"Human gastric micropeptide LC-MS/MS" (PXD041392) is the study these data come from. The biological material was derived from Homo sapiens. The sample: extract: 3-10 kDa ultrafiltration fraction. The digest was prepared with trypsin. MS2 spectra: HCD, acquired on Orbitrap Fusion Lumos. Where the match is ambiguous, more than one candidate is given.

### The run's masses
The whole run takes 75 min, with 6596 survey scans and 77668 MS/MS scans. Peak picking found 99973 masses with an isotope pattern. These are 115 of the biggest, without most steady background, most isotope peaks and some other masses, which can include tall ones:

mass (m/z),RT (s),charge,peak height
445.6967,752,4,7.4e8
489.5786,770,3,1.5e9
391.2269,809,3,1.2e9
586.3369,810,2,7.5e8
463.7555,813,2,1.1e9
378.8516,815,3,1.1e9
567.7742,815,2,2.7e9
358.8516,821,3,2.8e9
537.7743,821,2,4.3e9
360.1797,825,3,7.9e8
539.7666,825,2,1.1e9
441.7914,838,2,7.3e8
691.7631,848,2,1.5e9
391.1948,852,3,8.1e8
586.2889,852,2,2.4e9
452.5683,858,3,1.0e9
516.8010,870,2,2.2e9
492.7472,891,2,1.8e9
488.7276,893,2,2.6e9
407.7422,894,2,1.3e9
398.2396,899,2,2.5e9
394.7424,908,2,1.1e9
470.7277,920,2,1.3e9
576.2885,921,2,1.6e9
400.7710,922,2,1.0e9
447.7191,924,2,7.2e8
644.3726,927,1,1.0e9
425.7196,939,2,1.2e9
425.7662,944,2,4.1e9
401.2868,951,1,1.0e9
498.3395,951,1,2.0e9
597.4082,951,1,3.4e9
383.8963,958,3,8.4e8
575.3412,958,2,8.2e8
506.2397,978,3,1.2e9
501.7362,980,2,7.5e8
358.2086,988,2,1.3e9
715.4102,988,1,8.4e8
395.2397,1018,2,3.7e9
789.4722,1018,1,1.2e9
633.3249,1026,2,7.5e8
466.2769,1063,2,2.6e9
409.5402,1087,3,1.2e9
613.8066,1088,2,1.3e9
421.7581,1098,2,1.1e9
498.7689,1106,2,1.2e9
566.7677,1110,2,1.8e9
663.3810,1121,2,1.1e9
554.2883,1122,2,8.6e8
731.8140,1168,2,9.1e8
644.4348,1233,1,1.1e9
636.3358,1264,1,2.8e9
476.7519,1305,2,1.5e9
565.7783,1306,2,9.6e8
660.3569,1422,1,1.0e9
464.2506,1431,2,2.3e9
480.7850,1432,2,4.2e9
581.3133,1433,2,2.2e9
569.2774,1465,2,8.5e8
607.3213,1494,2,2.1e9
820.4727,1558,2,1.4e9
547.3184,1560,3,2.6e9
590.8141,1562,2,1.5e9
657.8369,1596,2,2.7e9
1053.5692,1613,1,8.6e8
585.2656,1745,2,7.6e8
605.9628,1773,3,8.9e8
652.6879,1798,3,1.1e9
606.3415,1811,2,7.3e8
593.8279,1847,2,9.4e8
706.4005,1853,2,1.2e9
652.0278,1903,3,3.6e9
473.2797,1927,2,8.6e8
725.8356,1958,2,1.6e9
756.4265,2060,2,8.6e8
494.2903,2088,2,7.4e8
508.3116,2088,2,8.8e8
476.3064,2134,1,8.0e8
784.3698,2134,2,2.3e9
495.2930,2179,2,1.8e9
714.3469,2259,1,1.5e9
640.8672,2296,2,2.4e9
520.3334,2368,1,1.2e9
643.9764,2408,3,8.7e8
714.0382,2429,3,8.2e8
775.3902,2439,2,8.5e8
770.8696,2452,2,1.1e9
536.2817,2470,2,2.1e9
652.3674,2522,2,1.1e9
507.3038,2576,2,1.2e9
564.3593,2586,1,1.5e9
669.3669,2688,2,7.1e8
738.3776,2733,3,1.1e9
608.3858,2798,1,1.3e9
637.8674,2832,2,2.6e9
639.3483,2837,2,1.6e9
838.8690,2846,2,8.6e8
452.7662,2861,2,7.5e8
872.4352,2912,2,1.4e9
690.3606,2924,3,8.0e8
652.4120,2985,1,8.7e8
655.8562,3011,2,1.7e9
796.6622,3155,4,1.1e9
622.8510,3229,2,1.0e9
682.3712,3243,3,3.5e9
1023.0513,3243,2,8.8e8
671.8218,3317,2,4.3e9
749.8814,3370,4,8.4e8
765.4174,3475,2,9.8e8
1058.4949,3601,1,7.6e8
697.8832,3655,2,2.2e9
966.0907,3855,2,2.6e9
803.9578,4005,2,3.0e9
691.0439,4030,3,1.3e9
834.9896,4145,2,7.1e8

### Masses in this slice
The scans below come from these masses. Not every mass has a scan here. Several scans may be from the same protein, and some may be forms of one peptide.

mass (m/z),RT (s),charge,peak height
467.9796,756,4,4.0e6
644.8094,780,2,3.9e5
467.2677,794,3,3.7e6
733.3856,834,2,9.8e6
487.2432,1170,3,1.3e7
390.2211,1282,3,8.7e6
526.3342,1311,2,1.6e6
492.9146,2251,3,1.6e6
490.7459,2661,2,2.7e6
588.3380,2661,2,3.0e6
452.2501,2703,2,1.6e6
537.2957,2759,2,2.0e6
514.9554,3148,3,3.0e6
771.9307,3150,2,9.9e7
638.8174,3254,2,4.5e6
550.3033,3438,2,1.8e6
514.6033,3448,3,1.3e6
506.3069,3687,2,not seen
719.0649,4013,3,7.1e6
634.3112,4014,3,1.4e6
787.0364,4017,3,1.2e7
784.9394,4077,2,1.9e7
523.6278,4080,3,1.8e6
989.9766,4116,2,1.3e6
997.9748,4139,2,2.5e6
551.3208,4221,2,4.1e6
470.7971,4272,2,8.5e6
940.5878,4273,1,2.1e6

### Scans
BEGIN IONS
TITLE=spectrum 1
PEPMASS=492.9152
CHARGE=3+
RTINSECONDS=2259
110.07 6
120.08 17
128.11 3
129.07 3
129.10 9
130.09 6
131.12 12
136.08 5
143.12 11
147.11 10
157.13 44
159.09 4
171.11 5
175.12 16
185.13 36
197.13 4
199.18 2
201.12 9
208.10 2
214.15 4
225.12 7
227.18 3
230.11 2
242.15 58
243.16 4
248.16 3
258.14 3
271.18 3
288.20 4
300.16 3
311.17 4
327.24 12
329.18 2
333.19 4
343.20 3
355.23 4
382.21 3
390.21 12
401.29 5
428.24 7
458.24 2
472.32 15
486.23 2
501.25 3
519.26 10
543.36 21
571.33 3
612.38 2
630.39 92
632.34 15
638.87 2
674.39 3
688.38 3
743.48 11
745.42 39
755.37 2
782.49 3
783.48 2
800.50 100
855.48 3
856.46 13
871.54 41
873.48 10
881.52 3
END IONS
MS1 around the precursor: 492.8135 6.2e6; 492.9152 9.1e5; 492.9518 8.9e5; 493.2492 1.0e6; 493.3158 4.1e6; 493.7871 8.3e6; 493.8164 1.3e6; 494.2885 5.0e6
Interpretation: unidentified

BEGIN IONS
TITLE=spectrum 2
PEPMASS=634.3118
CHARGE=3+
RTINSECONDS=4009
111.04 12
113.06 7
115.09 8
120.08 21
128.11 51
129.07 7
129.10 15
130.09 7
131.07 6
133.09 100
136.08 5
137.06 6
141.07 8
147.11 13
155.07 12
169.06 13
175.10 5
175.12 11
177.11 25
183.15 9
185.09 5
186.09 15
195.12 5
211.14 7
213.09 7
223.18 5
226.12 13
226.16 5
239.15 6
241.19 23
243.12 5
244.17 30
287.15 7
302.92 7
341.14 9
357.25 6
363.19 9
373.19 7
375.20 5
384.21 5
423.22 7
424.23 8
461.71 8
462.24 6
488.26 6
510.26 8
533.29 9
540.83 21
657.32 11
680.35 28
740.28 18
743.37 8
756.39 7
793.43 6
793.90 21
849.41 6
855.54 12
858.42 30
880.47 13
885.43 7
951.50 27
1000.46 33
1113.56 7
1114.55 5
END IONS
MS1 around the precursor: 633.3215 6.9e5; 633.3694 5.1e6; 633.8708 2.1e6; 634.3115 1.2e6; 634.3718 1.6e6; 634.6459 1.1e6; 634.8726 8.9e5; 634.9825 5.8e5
Interpretation: not identified

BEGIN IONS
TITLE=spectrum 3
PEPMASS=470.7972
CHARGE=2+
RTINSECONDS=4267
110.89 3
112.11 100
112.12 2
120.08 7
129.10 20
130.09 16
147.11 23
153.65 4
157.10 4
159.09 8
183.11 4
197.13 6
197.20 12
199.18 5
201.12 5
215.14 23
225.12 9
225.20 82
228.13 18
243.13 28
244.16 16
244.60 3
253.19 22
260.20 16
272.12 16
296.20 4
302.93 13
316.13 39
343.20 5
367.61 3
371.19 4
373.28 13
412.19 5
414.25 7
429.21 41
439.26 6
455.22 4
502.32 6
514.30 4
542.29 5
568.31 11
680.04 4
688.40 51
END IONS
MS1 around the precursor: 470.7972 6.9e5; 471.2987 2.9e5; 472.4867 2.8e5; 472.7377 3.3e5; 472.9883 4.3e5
Interpretation: (+26)-IIWELIK
How sure: 85%
Lower-ranked matches: something else (15%)
From: Isocitrate dehydrogenase [NADP] cytoplasmic (IDH1, O75874)
Annotation:
y1	147.11
y2	260.20
y3	373.28
y4	502.32
y5	688.40
b2	253.19
b3	439.26
b4	568.31
y1-H2O	129.10
y1-NH3	130.09
a1	112.11
a2	225.20
int EL-CO	215.14
int EL-H2O	225.12
int EL	243.13
int WE	316.13
int IWE	429.21
int IWEL	542.29
immonium W	159.09

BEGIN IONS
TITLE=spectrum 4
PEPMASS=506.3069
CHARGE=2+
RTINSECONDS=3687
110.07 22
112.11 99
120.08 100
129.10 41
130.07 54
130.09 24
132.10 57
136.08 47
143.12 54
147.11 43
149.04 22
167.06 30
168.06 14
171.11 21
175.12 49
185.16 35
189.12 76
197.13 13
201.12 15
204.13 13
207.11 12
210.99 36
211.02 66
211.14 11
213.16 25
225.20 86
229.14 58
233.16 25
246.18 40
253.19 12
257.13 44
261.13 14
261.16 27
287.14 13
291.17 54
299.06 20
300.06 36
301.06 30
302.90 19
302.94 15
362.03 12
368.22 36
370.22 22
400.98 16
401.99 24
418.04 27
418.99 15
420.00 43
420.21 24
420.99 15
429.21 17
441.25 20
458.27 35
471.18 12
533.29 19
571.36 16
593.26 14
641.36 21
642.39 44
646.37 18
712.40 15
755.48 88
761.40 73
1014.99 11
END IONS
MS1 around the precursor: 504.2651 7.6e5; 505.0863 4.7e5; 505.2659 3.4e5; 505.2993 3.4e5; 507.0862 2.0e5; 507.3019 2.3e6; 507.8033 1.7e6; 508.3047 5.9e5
Interpretation: (+26)-VMLALPSVR
How sure: 85%
Lower-ranked matches: something else (15%)
From: Protein phosphatase 1 regulatory subunit 7 (PPP1R7, Q15435)
Annotation:
y1	175.12
y4	458.27
y5	571.36
y6	642.39
y7	755.48
b2	257.13
b3	370.22
b4	441.25
a2	229.14

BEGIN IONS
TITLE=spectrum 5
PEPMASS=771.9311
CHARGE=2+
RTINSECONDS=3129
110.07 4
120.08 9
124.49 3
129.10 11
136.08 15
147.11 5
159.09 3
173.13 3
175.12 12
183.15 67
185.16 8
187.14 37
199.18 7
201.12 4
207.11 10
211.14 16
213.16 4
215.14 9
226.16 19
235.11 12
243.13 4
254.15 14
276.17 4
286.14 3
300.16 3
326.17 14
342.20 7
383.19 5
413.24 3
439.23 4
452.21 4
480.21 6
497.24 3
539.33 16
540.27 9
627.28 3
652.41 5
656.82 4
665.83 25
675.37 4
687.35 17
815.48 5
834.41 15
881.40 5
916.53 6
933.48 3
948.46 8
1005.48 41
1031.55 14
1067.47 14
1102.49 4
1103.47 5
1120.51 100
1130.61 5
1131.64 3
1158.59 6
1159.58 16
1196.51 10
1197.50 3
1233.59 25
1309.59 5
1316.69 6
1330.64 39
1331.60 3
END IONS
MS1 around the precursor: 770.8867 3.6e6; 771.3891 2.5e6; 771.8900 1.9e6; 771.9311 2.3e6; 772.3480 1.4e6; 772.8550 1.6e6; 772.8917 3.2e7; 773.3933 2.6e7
Interpretation: LLDAVDTYIPVPAR
How sure: 90%
From: Elongation factor Tu, mitochondrial (TUFM, P49411)
Annotation:
y1	175.12
y5	539.33
y6	652.41
y7	815.48
y8	916.53
y9	1031.55
y10	1130.61
y12	1316.69
b3	342.20
b4	413.24
a2	199.18
immonium Y	136.08
Looks chimeric with: TIPIDGNFFTYTR, 2+, precursor 772.89. Ions: b2 215.14, y2 276.17, y3 439.23, y5 687.35, y6 834.41, y7 948.46, y8 1005.48, y9 1120.51, y10 1233.59, y11 1330.64

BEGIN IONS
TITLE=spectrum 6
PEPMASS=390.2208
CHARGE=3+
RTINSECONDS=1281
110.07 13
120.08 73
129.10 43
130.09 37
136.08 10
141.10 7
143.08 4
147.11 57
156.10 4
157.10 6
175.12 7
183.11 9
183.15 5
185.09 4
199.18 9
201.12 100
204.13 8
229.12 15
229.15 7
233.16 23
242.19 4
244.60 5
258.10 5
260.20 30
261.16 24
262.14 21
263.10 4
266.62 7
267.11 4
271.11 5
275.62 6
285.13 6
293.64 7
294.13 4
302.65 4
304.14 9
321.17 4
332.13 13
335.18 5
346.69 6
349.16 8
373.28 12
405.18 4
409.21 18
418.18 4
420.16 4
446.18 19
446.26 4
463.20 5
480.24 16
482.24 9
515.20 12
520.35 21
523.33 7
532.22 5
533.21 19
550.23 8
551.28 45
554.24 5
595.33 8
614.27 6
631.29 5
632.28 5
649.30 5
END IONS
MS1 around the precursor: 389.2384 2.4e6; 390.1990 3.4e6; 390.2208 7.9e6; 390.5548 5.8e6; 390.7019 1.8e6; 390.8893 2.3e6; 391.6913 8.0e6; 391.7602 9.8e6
Interpretation: (+26)-QGHNSVFLIK
How sure: 75%
Lower-ranked matches: something else (25%)
From: Hemopexin (HPX, P02790), if the peptide is right
Annotation:
y1	147.11
y2	260.20
y3	373.28
y4	520.35
b3	349.16
b4	463.20
b5	550.23
b5^2+	275.62
b6	649.30
y1-H2O	129.10
y1-NH3	130.09
y2-H2O	242.19
b3-NH3	332.13
b4-NH3	446.18
b5-H2O	532.22
b5-NH3	533.21
b5-H2O^2+	266.62
b5-NH3^2+	267.11
b6-H2O	631.29
b6-NH3	632.28
a3	321.17
int FL-CO	233.16
int FL	261.16
immonium H	110.07
immonium F	120.08

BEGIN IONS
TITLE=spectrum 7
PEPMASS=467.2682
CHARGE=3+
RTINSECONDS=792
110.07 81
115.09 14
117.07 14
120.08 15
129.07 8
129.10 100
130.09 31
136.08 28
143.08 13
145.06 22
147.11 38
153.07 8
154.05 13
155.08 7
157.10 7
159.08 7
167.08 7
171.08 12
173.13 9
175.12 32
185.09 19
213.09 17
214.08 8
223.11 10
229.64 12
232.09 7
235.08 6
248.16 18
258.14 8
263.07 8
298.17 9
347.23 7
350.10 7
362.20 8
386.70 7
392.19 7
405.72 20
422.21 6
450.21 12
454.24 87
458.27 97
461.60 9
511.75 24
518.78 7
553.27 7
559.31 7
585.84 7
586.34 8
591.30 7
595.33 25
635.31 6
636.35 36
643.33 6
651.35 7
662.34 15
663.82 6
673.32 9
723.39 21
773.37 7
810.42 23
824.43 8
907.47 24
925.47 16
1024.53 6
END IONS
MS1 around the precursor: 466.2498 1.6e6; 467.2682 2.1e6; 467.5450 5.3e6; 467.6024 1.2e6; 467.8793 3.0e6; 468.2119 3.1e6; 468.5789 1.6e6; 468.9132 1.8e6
Interpretation: KTVRPTSAPDVTK
How sure: 90%
From: TRIO and F-actin-binding protein (TRIOBP, Q9H2D6)
Annotation:
y1	147.11
y2	248.16
y3	347.23
y12^2+	636.35
y1-H2O	129.10
y1-NH3	130.09
b10-NH3^2+	518.78

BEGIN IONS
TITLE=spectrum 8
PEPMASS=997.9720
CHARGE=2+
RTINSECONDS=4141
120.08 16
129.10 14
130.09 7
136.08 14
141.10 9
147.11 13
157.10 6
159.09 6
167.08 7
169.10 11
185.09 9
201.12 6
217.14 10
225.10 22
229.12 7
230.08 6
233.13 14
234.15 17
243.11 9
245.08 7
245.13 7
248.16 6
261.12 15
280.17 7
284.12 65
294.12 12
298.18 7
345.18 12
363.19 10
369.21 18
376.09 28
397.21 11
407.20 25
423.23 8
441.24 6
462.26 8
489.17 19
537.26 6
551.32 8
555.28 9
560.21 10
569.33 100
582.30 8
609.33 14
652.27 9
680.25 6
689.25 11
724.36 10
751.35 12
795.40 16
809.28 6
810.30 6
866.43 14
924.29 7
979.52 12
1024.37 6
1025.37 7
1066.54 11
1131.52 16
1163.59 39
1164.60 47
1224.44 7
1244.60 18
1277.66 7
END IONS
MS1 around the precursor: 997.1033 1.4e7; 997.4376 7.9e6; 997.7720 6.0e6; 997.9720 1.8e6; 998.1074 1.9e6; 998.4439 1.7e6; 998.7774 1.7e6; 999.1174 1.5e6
Interpretation: (ac)-AFYNNVLGEYEEYITK
How sure: 40%
Lower-ranked matches: something else (60%)
From: Ornithine aminotransferase, mitochondrial (OAT, P04181), if the peptide is right
Annotation:
y1	147.11
y2	248.16
y9	1131.52
y10	1244.60
b2	261.12
b5	652.27
y1-H2O	129.10
y1-NH3	130.09
b2-H2O	243.11
a2	233.13
immonium F	120.08
immonium Y	136.08

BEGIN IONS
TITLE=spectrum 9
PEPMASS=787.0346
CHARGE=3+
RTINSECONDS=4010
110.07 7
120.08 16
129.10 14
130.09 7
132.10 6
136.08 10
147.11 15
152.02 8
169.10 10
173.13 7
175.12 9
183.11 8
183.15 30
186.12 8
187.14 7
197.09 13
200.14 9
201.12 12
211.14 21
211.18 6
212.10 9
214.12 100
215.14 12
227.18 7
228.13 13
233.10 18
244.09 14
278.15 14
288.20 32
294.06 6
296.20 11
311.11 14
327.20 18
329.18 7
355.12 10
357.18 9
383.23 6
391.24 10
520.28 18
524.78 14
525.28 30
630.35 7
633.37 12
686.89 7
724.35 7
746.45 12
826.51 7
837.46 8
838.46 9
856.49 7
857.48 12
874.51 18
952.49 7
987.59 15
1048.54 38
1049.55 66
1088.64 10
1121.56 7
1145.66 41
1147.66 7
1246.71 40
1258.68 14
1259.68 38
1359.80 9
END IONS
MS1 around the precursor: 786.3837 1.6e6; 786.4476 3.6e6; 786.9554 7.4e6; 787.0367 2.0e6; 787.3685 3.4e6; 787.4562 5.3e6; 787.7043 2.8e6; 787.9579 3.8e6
Interpretation: no confident match

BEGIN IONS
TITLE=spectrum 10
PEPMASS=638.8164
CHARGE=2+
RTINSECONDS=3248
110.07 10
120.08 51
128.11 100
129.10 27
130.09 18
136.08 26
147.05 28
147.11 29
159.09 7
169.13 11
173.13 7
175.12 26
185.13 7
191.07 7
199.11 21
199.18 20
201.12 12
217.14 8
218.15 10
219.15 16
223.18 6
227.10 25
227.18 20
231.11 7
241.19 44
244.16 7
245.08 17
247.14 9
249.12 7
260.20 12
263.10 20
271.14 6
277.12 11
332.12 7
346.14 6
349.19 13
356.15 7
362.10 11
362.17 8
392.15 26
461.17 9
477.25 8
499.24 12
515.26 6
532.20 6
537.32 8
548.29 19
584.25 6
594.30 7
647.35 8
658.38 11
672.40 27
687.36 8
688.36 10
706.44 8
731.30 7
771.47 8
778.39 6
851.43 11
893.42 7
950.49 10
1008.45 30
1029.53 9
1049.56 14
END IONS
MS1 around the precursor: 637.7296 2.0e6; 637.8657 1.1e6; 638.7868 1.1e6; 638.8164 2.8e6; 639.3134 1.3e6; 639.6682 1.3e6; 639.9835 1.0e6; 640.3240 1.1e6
Interpretation: (ac)-LIDDMVAQAMK
How sure: 90%
From: Isocitrate dehydrogenase [NADP] cytoplasmic (IDH1, O75874)
Annotation:
y1	147.11
y3	349.19
y4	477.25
y5	548.29
y6	647.35
y7	778.39
y8	893.42
y9	1008.45
b4	499.24
y1-H2O	129.10
y1-NH3	130.09
a1	128.11
a2	241.19
int AQA	271.14
int DMV	346.14
int DDM	362.10
int DDMV	461.17

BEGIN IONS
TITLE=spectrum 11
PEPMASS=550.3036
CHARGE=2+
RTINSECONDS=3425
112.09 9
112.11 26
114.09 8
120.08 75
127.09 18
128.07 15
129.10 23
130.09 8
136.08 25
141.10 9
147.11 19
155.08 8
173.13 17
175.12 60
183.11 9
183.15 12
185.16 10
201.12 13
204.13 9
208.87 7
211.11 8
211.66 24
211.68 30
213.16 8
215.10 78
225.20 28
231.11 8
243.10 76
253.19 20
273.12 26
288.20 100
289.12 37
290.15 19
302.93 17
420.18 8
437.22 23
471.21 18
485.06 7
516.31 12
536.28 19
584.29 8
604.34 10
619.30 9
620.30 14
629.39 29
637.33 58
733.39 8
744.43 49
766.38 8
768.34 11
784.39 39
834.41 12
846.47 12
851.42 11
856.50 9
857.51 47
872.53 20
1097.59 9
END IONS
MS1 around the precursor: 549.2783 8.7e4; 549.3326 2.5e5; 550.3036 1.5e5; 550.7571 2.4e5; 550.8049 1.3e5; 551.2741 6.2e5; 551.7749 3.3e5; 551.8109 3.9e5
Interpretation: (+26)-SEIDLLDIR
How sure: 75%
Lower-ranked matches: something else (25%)
From: Annexin A3 (ANXA3, P12429), if the peptide is right
Annotation:
y1	175.12
y2	288.20
y4	516.31
y5	629.39
y6	744.43
y7	857.51
b2	243.10
b4	471.21
b5	584.29
a2	215.10
immonium R-NH3	112.09

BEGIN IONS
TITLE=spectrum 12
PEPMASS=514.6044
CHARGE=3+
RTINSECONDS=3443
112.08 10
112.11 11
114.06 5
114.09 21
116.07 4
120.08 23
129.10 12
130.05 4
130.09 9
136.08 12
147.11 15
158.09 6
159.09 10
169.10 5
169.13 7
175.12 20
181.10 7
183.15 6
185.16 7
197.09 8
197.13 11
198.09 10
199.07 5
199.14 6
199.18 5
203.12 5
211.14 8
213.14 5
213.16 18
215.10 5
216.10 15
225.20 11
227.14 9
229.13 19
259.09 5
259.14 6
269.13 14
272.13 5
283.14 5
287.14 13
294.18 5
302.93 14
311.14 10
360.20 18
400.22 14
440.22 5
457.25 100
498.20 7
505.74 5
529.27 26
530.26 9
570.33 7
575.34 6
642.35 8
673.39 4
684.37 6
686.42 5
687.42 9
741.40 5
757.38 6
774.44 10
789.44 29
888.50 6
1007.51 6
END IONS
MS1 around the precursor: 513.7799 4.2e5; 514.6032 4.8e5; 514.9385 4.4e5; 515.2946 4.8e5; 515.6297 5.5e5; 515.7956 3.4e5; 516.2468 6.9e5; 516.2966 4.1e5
Interpretation: (ac)-PFLELDTNLPANR
How sure: 99%
From: D-dopachrome decarboxylase (DDT, P30046) (or a close relative)
Annotation:
y1	175.12
y3	360.20
y4	457.25
y4^2+	229.13
y5	570.33
b2	287.14
b3	400.22
b4	529.27
b5	642.35
b6	757.38
y1-NH3	158.09
y2-NH3	272.13
y4-NH3	440.22
b2-H2O	269.13
a1	112.08
a2	259.14
int PA	169.10
int LP-CO	183.15
int TN-H2O	198.09
int LP	211.14
int TN	216.10
int PAN	283.14
immonium F	120.08

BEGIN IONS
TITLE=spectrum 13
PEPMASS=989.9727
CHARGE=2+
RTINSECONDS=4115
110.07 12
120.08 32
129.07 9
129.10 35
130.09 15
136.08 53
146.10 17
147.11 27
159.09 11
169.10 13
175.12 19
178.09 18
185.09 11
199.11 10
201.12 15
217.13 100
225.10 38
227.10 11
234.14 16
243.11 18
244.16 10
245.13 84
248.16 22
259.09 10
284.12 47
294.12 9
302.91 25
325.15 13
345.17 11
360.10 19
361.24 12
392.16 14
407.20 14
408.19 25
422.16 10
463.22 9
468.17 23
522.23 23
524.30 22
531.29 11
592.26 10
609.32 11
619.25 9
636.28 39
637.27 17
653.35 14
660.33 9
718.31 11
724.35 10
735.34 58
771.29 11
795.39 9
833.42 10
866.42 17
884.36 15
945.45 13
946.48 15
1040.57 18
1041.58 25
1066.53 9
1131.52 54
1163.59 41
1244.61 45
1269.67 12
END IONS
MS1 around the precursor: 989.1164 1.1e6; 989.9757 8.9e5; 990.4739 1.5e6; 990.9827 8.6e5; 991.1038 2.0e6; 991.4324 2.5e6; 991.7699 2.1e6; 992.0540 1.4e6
Interpretation: (+26)-AFYNNVLGEYEEYITK
How sure: 85%
Lower-ranked matches: something else (15%)
From: Ornithine aminotransferase, mitochondrial (OAT, P04181)
Annotation:
y1	147.11
y2	248.16
y3	361.24
y4	524.30
y5	653.35
y7	945.45
y9	1131.52
y10	1244.61
b2	245.13
b3	408.19
b4	522.23
b5	636.28
b6	735.34
y1-H2O	129.10
y1-NH3	130.09
b5-NH3	619.25
b6-NH3	718.31
a2	217.13
int EE	259.09
int YNN	392.16
int EYE	422.16
immonium F	120.08
immonium Y	136.08

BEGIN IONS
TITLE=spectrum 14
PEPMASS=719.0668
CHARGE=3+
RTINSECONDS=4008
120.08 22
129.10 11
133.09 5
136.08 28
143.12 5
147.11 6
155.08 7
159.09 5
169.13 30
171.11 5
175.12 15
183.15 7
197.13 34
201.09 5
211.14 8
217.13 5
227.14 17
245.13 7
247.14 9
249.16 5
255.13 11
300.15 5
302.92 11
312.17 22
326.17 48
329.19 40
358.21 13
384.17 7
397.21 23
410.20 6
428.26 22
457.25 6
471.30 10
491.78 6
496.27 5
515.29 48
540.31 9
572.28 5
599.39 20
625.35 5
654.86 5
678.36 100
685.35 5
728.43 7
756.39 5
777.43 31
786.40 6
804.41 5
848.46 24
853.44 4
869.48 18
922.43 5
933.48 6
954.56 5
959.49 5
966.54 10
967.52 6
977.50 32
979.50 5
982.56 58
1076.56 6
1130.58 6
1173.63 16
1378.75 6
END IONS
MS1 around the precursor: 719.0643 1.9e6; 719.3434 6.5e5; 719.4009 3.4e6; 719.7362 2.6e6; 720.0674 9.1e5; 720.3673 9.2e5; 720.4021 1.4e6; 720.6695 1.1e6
Interpretation: (+26)-DLEKPFLLPVEAVYSVPGR
How sure: 80%
Lower-ranked matches: something else (20%)
From: Elongation factor Tu, mitochondrial (TUFM, P49411), if the peptide is right
Annotation:
y1	175.12
y3	329.19
y4	428.26
y5	515.29
y6	678.36
y7	777.43
y8	848.46
y9	977.50
y11	1173.63
b2	255.13
b3	384.17
b6	756.39
b7	869.48
b8	982.56
b8^2+	491.78
b9^2+	540.31
b12	1378.75
y3-NH3	312.17
y9-H2O	959.49
a2	227.14
a8	954.56
int AV-CO	143.12
int PG	155.08
int PV-CO	169.13
int AV	171.11
int LP-CO	183.15
int PV	197.13
int EA	201.09
int LP	211.14
int PF-CO	217.13
int PF	245.13
int VEA	300.15
int PVE	326.17
int PFL	358.21
int PVEA	397.21
int PFLL	471.30
int PVEAV	496.27
immonium F	120.08
immonium Y	136.08

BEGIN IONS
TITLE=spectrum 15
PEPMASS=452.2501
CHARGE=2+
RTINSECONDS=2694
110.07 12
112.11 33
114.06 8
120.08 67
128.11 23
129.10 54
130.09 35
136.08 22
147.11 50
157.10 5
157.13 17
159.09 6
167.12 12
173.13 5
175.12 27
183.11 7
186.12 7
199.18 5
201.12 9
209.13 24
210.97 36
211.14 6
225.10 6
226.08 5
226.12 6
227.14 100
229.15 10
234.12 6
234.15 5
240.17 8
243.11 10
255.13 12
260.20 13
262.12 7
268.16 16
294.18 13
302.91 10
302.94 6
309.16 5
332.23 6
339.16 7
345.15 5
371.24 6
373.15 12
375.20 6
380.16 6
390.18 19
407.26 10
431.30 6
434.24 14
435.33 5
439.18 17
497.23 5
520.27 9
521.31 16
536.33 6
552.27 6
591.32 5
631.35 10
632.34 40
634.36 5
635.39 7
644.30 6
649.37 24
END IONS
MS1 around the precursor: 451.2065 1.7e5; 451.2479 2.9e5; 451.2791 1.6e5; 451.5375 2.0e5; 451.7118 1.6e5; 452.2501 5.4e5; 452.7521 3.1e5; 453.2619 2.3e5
Interpretation: (+26)-DLQNFLK
How sure: 85%
Lower-ranked matches: something else (15%)
From: Protein S100-A9 (S100A9, P06702)
Annotation:
y1	147.11
y2	260.20
y3	407.26
y4	521.31
y5	649.37
b2	255.13
b4	497.23
b5	644.30
y1-H2O	129.10
y1-NH3	130.09
y5-NH3	632.34
a1	114.06
a2	227.14
int NFL	375.20
int QNF	390.18
immonium F	120.08

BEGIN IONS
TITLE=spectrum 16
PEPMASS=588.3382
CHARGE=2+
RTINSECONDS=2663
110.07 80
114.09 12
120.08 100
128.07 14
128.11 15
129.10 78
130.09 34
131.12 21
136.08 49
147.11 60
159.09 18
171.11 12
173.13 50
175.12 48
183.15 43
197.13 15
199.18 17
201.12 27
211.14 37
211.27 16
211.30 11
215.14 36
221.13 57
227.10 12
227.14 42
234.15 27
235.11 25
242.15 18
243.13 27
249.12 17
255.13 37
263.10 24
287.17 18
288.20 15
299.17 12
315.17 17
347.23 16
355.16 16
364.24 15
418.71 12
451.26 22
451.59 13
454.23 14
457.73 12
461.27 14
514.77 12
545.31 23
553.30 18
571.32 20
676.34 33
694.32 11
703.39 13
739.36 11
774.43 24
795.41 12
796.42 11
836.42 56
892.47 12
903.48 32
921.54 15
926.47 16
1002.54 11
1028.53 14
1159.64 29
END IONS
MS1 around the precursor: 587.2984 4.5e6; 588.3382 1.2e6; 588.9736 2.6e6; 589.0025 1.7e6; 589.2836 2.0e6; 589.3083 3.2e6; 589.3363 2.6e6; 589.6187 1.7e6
Interpretation: (+26)-VEAQVYILSK
How sure: 85%
Lower-ranked matches: something else (15%)
From: Elongation factor Tu, mitochondrial (TUFM, P49411)
Annotation:
y1	147.11
y2	234.15
y3	347.23
y8	921.54
y8^2+	461.27
b2	255.13
b4	454.23
b5	553.30
y1-H2O	129.10
y1-NH3	130.09
a2	227.14
immonium Y	136.08

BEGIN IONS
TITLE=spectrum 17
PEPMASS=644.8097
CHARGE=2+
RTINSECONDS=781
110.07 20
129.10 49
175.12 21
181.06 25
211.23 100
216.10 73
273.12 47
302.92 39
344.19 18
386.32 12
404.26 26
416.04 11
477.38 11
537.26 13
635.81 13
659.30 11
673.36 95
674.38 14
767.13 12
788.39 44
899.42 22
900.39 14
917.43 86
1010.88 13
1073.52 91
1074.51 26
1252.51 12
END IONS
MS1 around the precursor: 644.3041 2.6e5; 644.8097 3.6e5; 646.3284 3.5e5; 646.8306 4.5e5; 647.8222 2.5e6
Interpretation: SQGVEDGPDTKR
How sure: 99%
From: SUMO-activating enzyme subunit 1 (SAE1, Q9UBE0)
Annotation:
y1	175.12
y3	404.26
y6	673.36
y7	788.39
y8	917.43
y10	1073.52
y10^2+	537.26
b2	216.10
b3	273.12
y8-H2O	899.42
prec-H2O^2+	635.81

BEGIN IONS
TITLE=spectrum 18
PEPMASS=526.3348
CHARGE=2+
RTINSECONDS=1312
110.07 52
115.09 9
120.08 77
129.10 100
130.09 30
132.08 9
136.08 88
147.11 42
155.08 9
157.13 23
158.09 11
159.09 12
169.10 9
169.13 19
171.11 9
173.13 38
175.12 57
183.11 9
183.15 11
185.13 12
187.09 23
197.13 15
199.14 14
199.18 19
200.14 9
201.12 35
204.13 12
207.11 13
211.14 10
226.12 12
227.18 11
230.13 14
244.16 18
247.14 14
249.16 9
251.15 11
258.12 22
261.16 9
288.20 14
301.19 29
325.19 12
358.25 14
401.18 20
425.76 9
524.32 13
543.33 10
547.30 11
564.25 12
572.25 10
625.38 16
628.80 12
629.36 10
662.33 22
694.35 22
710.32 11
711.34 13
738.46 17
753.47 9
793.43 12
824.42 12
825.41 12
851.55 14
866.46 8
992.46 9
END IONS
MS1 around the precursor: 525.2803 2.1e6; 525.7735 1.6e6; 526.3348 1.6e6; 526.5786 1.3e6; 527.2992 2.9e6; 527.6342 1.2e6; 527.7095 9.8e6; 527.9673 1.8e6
Interpretation: SIILTHVIR
How sure: 99%
From: Engulfment and cell motility protein 1 (ELMO1, Q92556)
Annotation:
y1	175.12
y2	288.20
y5	625.38
y6	738.46
y7	851.55
b2	201.12
y1-NH3	158.09
b2-H2O	183.11
a2	173.13
immonium H	110.07

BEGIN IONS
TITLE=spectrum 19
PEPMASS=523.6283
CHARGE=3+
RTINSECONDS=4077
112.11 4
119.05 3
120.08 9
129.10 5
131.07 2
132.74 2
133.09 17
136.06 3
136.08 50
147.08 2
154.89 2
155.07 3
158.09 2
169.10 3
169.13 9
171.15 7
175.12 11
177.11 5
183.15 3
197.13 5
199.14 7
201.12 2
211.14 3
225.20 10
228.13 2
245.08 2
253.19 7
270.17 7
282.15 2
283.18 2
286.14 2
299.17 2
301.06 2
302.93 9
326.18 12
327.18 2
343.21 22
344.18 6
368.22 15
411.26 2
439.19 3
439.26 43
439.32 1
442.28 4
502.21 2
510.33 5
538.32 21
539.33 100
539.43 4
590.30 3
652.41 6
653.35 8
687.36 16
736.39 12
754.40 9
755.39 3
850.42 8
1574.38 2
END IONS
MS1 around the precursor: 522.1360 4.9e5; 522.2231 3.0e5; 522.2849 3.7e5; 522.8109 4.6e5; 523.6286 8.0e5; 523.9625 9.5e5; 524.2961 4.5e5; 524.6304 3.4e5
Compared with scan 5, this peptide measures about 26.02 Da heavier. The peaks in common include scan 5's y1, y5 and y6. Moved by the same mass: that scan's b3 to 368.22, b4 to 439.26.
Interpretation: (+26)-LLDAVDTYIPVPAR
How sure: 90%
From: Elongation factor Tu, mitochondrial (TUFM, P49411)
Annotation:
y1	175.12
y3	343.21
y4	442.28
y5	539.33
y5^2+	270.17
y6	652.41
b2	253.19
b3	368.22
b4	439.26
b5	538.32
b6	653.35
b7	754.40
y1-NH3	158.09
y3-NH3	326.18
b7-H2O	736.39
a1	112.11
a2	225.20
a4	411.26
a5	510.33
int PA	169.10
int PV-CO	169.13
int IP-CO	183.15
int PV	197.13
int IP	211.14
int DAV	286.14
immonium Y	136.08

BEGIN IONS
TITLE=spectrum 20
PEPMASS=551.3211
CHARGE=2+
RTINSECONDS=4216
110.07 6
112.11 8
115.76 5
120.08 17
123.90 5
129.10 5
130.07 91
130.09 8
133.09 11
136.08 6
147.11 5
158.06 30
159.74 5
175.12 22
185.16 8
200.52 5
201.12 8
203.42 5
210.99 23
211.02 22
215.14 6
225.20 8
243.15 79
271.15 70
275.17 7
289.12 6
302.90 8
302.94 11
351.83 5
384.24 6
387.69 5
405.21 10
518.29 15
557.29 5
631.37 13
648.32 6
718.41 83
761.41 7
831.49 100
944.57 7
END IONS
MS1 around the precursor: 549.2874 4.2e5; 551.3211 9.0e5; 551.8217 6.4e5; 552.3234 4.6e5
Interpretation: (+26)-MLISILTER
How sure: 85%
Lower-ranked matches: something else (15%)
From: Annexin A3 (ANXA3, P12429)
Annotation:
y1	175.12
y3	405.21
y4	518.29
y5	631.37
y6	718.41
y7	831.49
y8	944.57
b1	158.06
b2	271.15
a1	130.07
a2	243.15
int IS	201.12
int LT	215.14

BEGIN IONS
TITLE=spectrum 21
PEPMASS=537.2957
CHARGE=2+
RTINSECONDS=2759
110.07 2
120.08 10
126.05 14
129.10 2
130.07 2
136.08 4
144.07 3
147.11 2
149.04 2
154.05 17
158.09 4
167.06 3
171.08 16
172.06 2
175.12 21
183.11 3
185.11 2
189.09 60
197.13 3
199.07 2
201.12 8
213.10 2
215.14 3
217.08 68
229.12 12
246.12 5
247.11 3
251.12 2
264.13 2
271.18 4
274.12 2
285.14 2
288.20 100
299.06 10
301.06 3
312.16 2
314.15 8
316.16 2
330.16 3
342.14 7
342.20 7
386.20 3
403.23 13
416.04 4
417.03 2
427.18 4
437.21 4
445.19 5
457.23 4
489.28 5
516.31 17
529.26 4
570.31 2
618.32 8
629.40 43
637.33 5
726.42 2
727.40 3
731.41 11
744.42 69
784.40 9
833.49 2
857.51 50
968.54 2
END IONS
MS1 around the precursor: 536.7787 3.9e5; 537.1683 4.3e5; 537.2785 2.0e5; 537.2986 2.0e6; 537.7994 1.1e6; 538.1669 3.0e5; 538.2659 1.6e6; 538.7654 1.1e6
Interpretation: SEIDLLDIR
How sure: 99%
From: Annexin A3 (ANXA3, P12429)
Annotation:
y1	175.12
y2	288.20
y3	403.23
y4	516.31
y5	629.40
y6	744.42
y7	857.51
b2	217.08
b3	330.16
b4	445.19
y1-NH3	158.09
y2-NH3	271.18
y3-NH3	386.20
y6-H2O	726.42
y6-NH3	727.40
y8-H2O	968.54
b2-H2O	199.07
b3-H2O	312.16
b4-H2O	427.18
a2	189.09
int ID-CO	201.12
int ID	229.12
int IDL	342.20
int DLLD	457.23

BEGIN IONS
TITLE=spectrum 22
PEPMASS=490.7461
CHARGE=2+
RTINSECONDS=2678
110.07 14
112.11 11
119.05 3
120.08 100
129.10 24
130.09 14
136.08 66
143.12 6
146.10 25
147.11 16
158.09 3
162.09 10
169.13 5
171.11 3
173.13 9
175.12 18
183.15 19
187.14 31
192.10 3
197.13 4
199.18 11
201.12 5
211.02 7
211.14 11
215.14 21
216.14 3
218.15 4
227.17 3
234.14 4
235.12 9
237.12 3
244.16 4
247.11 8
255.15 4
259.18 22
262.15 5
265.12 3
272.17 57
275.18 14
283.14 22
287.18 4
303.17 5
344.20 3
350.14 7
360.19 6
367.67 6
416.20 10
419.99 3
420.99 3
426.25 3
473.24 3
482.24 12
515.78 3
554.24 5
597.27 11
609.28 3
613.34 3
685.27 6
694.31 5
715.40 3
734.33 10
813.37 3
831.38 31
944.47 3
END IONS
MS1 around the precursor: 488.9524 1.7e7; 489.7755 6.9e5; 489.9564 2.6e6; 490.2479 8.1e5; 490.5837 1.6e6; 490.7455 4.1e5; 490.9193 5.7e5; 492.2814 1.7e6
Interpretation: (+26)-IFGSYDPR
How sure: 90%
From: Cathepsin G (CTSG, P08311)
Annotation:
y1	175.12
y2	272.17
y6	694.31
b2	287.18
b3	344.20
y1-NH3	158.09
y2-NH3	255.15
a1	112.11
a2	259.18
immonium F	120.08
immonium Y	136.08

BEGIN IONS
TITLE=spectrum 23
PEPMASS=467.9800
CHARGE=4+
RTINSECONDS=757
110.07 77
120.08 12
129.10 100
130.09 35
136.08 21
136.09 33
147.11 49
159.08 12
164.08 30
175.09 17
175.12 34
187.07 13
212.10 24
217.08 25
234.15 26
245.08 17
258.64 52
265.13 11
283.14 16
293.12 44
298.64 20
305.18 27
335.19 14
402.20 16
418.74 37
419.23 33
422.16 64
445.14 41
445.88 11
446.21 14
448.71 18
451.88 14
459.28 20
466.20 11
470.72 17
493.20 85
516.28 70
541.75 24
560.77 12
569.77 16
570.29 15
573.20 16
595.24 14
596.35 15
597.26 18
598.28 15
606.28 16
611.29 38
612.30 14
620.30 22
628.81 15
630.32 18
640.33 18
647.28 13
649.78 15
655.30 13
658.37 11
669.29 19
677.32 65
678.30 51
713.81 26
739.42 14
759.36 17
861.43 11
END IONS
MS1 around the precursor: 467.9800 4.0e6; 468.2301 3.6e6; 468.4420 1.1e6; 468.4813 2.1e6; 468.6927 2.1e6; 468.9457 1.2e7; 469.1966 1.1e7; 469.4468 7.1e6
Interpretation: (+26)-HEEAPGHRPTTNPNASK
How sure: 85%
Lower-ranked matches: something else (15%)
From: Cysteine and glycine-rich protein 1 (CSRP1, P21291)
Annotation:
y1	147.11
y2	234.15
y3	305.18
y4	419.23
y5	516.28
y5^2+	258.64
y6	630.32
y12^2+	640.33
b1	164.08
b2	293.12
b3	422.16
b4	493.20
b6	647.28
b8^2+	470.72
b10^2+	569.77
b11^2+	620.30
b12^2+	677.32
b12^3+	451.88
y1-H2O	129.10
y1-NH3	130.09
y4-NH3	402.20
y6-H2O	612.30
b10-H2O^2+	560.77
b11-H2O^2+	611.29
a1	136.09
a2	265.13
int AS	159.08
int NP	212.10
int PNA	283.14
immonium H	110.07

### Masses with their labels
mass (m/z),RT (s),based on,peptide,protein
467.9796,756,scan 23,(+26)-HEEAPGHRPTTNPNASK,CSRP1
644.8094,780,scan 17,SQGVEDGPDTKR,SAE1
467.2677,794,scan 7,KTVRPTSAPDVTK,TRIOBP
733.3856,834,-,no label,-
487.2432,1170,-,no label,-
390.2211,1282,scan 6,(+26)-QGHNSVFLIK (uncertain),"HPX, if the peptide is right"
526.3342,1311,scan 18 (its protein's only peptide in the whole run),SIILTHVIR,ELMO1 (rests on one peptide)
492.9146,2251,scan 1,no label,-
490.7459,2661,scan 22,(+26)-IFGSYDPR,CTSG
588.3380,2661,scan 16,(+26)-VEAQVYILSK,TUFM
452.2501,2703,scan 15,(+26)-DLQNFLK,S100A9
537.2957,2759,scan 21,SEIDLLDIR,ANXA3
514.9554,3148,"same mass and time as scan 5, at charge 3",LLDAVDTYIPVPAR,TUFM
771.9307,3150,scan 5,LLDAVDTYIPVPAR,TUFM
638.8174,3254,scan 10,(ac)-LIDDMVAQAMK,IDH1
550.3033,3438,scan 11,(+26)-SEIDLLDIR (uncertain),"ANXA3, if the peptide is right"
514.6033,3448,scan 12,(ac)-PFLELDTNLPANR,DDT (or a close relative)
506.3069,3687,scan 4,(+26)-VMLALPSVR,PPP1R7
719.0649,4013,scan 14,(+26)-DLEKPFLLPVEAVYSVPGR (uncertain),"TUFM, if the peptide is right"
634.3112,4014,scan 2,no label,-
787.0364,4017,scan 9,no label,-
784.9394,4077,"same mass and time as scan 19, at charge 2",(+26)-LLDAVDTYIPVPAR,TUFM
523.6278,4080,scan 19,(+26)-LLDAVDTYIPVPAR,TUFM
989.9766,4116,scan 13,(+26)-AFYNNVLGEYEEYITK,OAT
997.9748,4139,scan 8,(ac)-AFYNNVLGEYEEYITK (only a guess),"OAT, if the peptide is right"
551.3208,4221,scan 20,(+26)-MLISILTER,ANXA3
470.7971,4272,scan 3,(+26)-IIWELIK,IDH1
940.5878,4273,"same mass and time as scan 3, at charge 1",(+26)-IIWELIK,IDH1

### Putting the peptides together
- Scans 3 and 10: 2 peptides of Isocitrate dehydrogenase [NADP] cytoplasmic (IDH1, O75874). These scans cover residues 21-27 and 250-260 of its 414 residues.
- Scans 5, 16 and 19: 2 peptides of Elongation factor Tu, mitochondrial (TUFM, P49411). These scans cover residues 242-255 and 355-364 of its 455 residues. Scan 14 may belong here too.
- Scans 20 and 21: 2 peptides of Annexin A3 (ANXA3, P12429). These scans cover residues 40-48 and 280-288 of its 323 residues. Scan 11 may belong here too.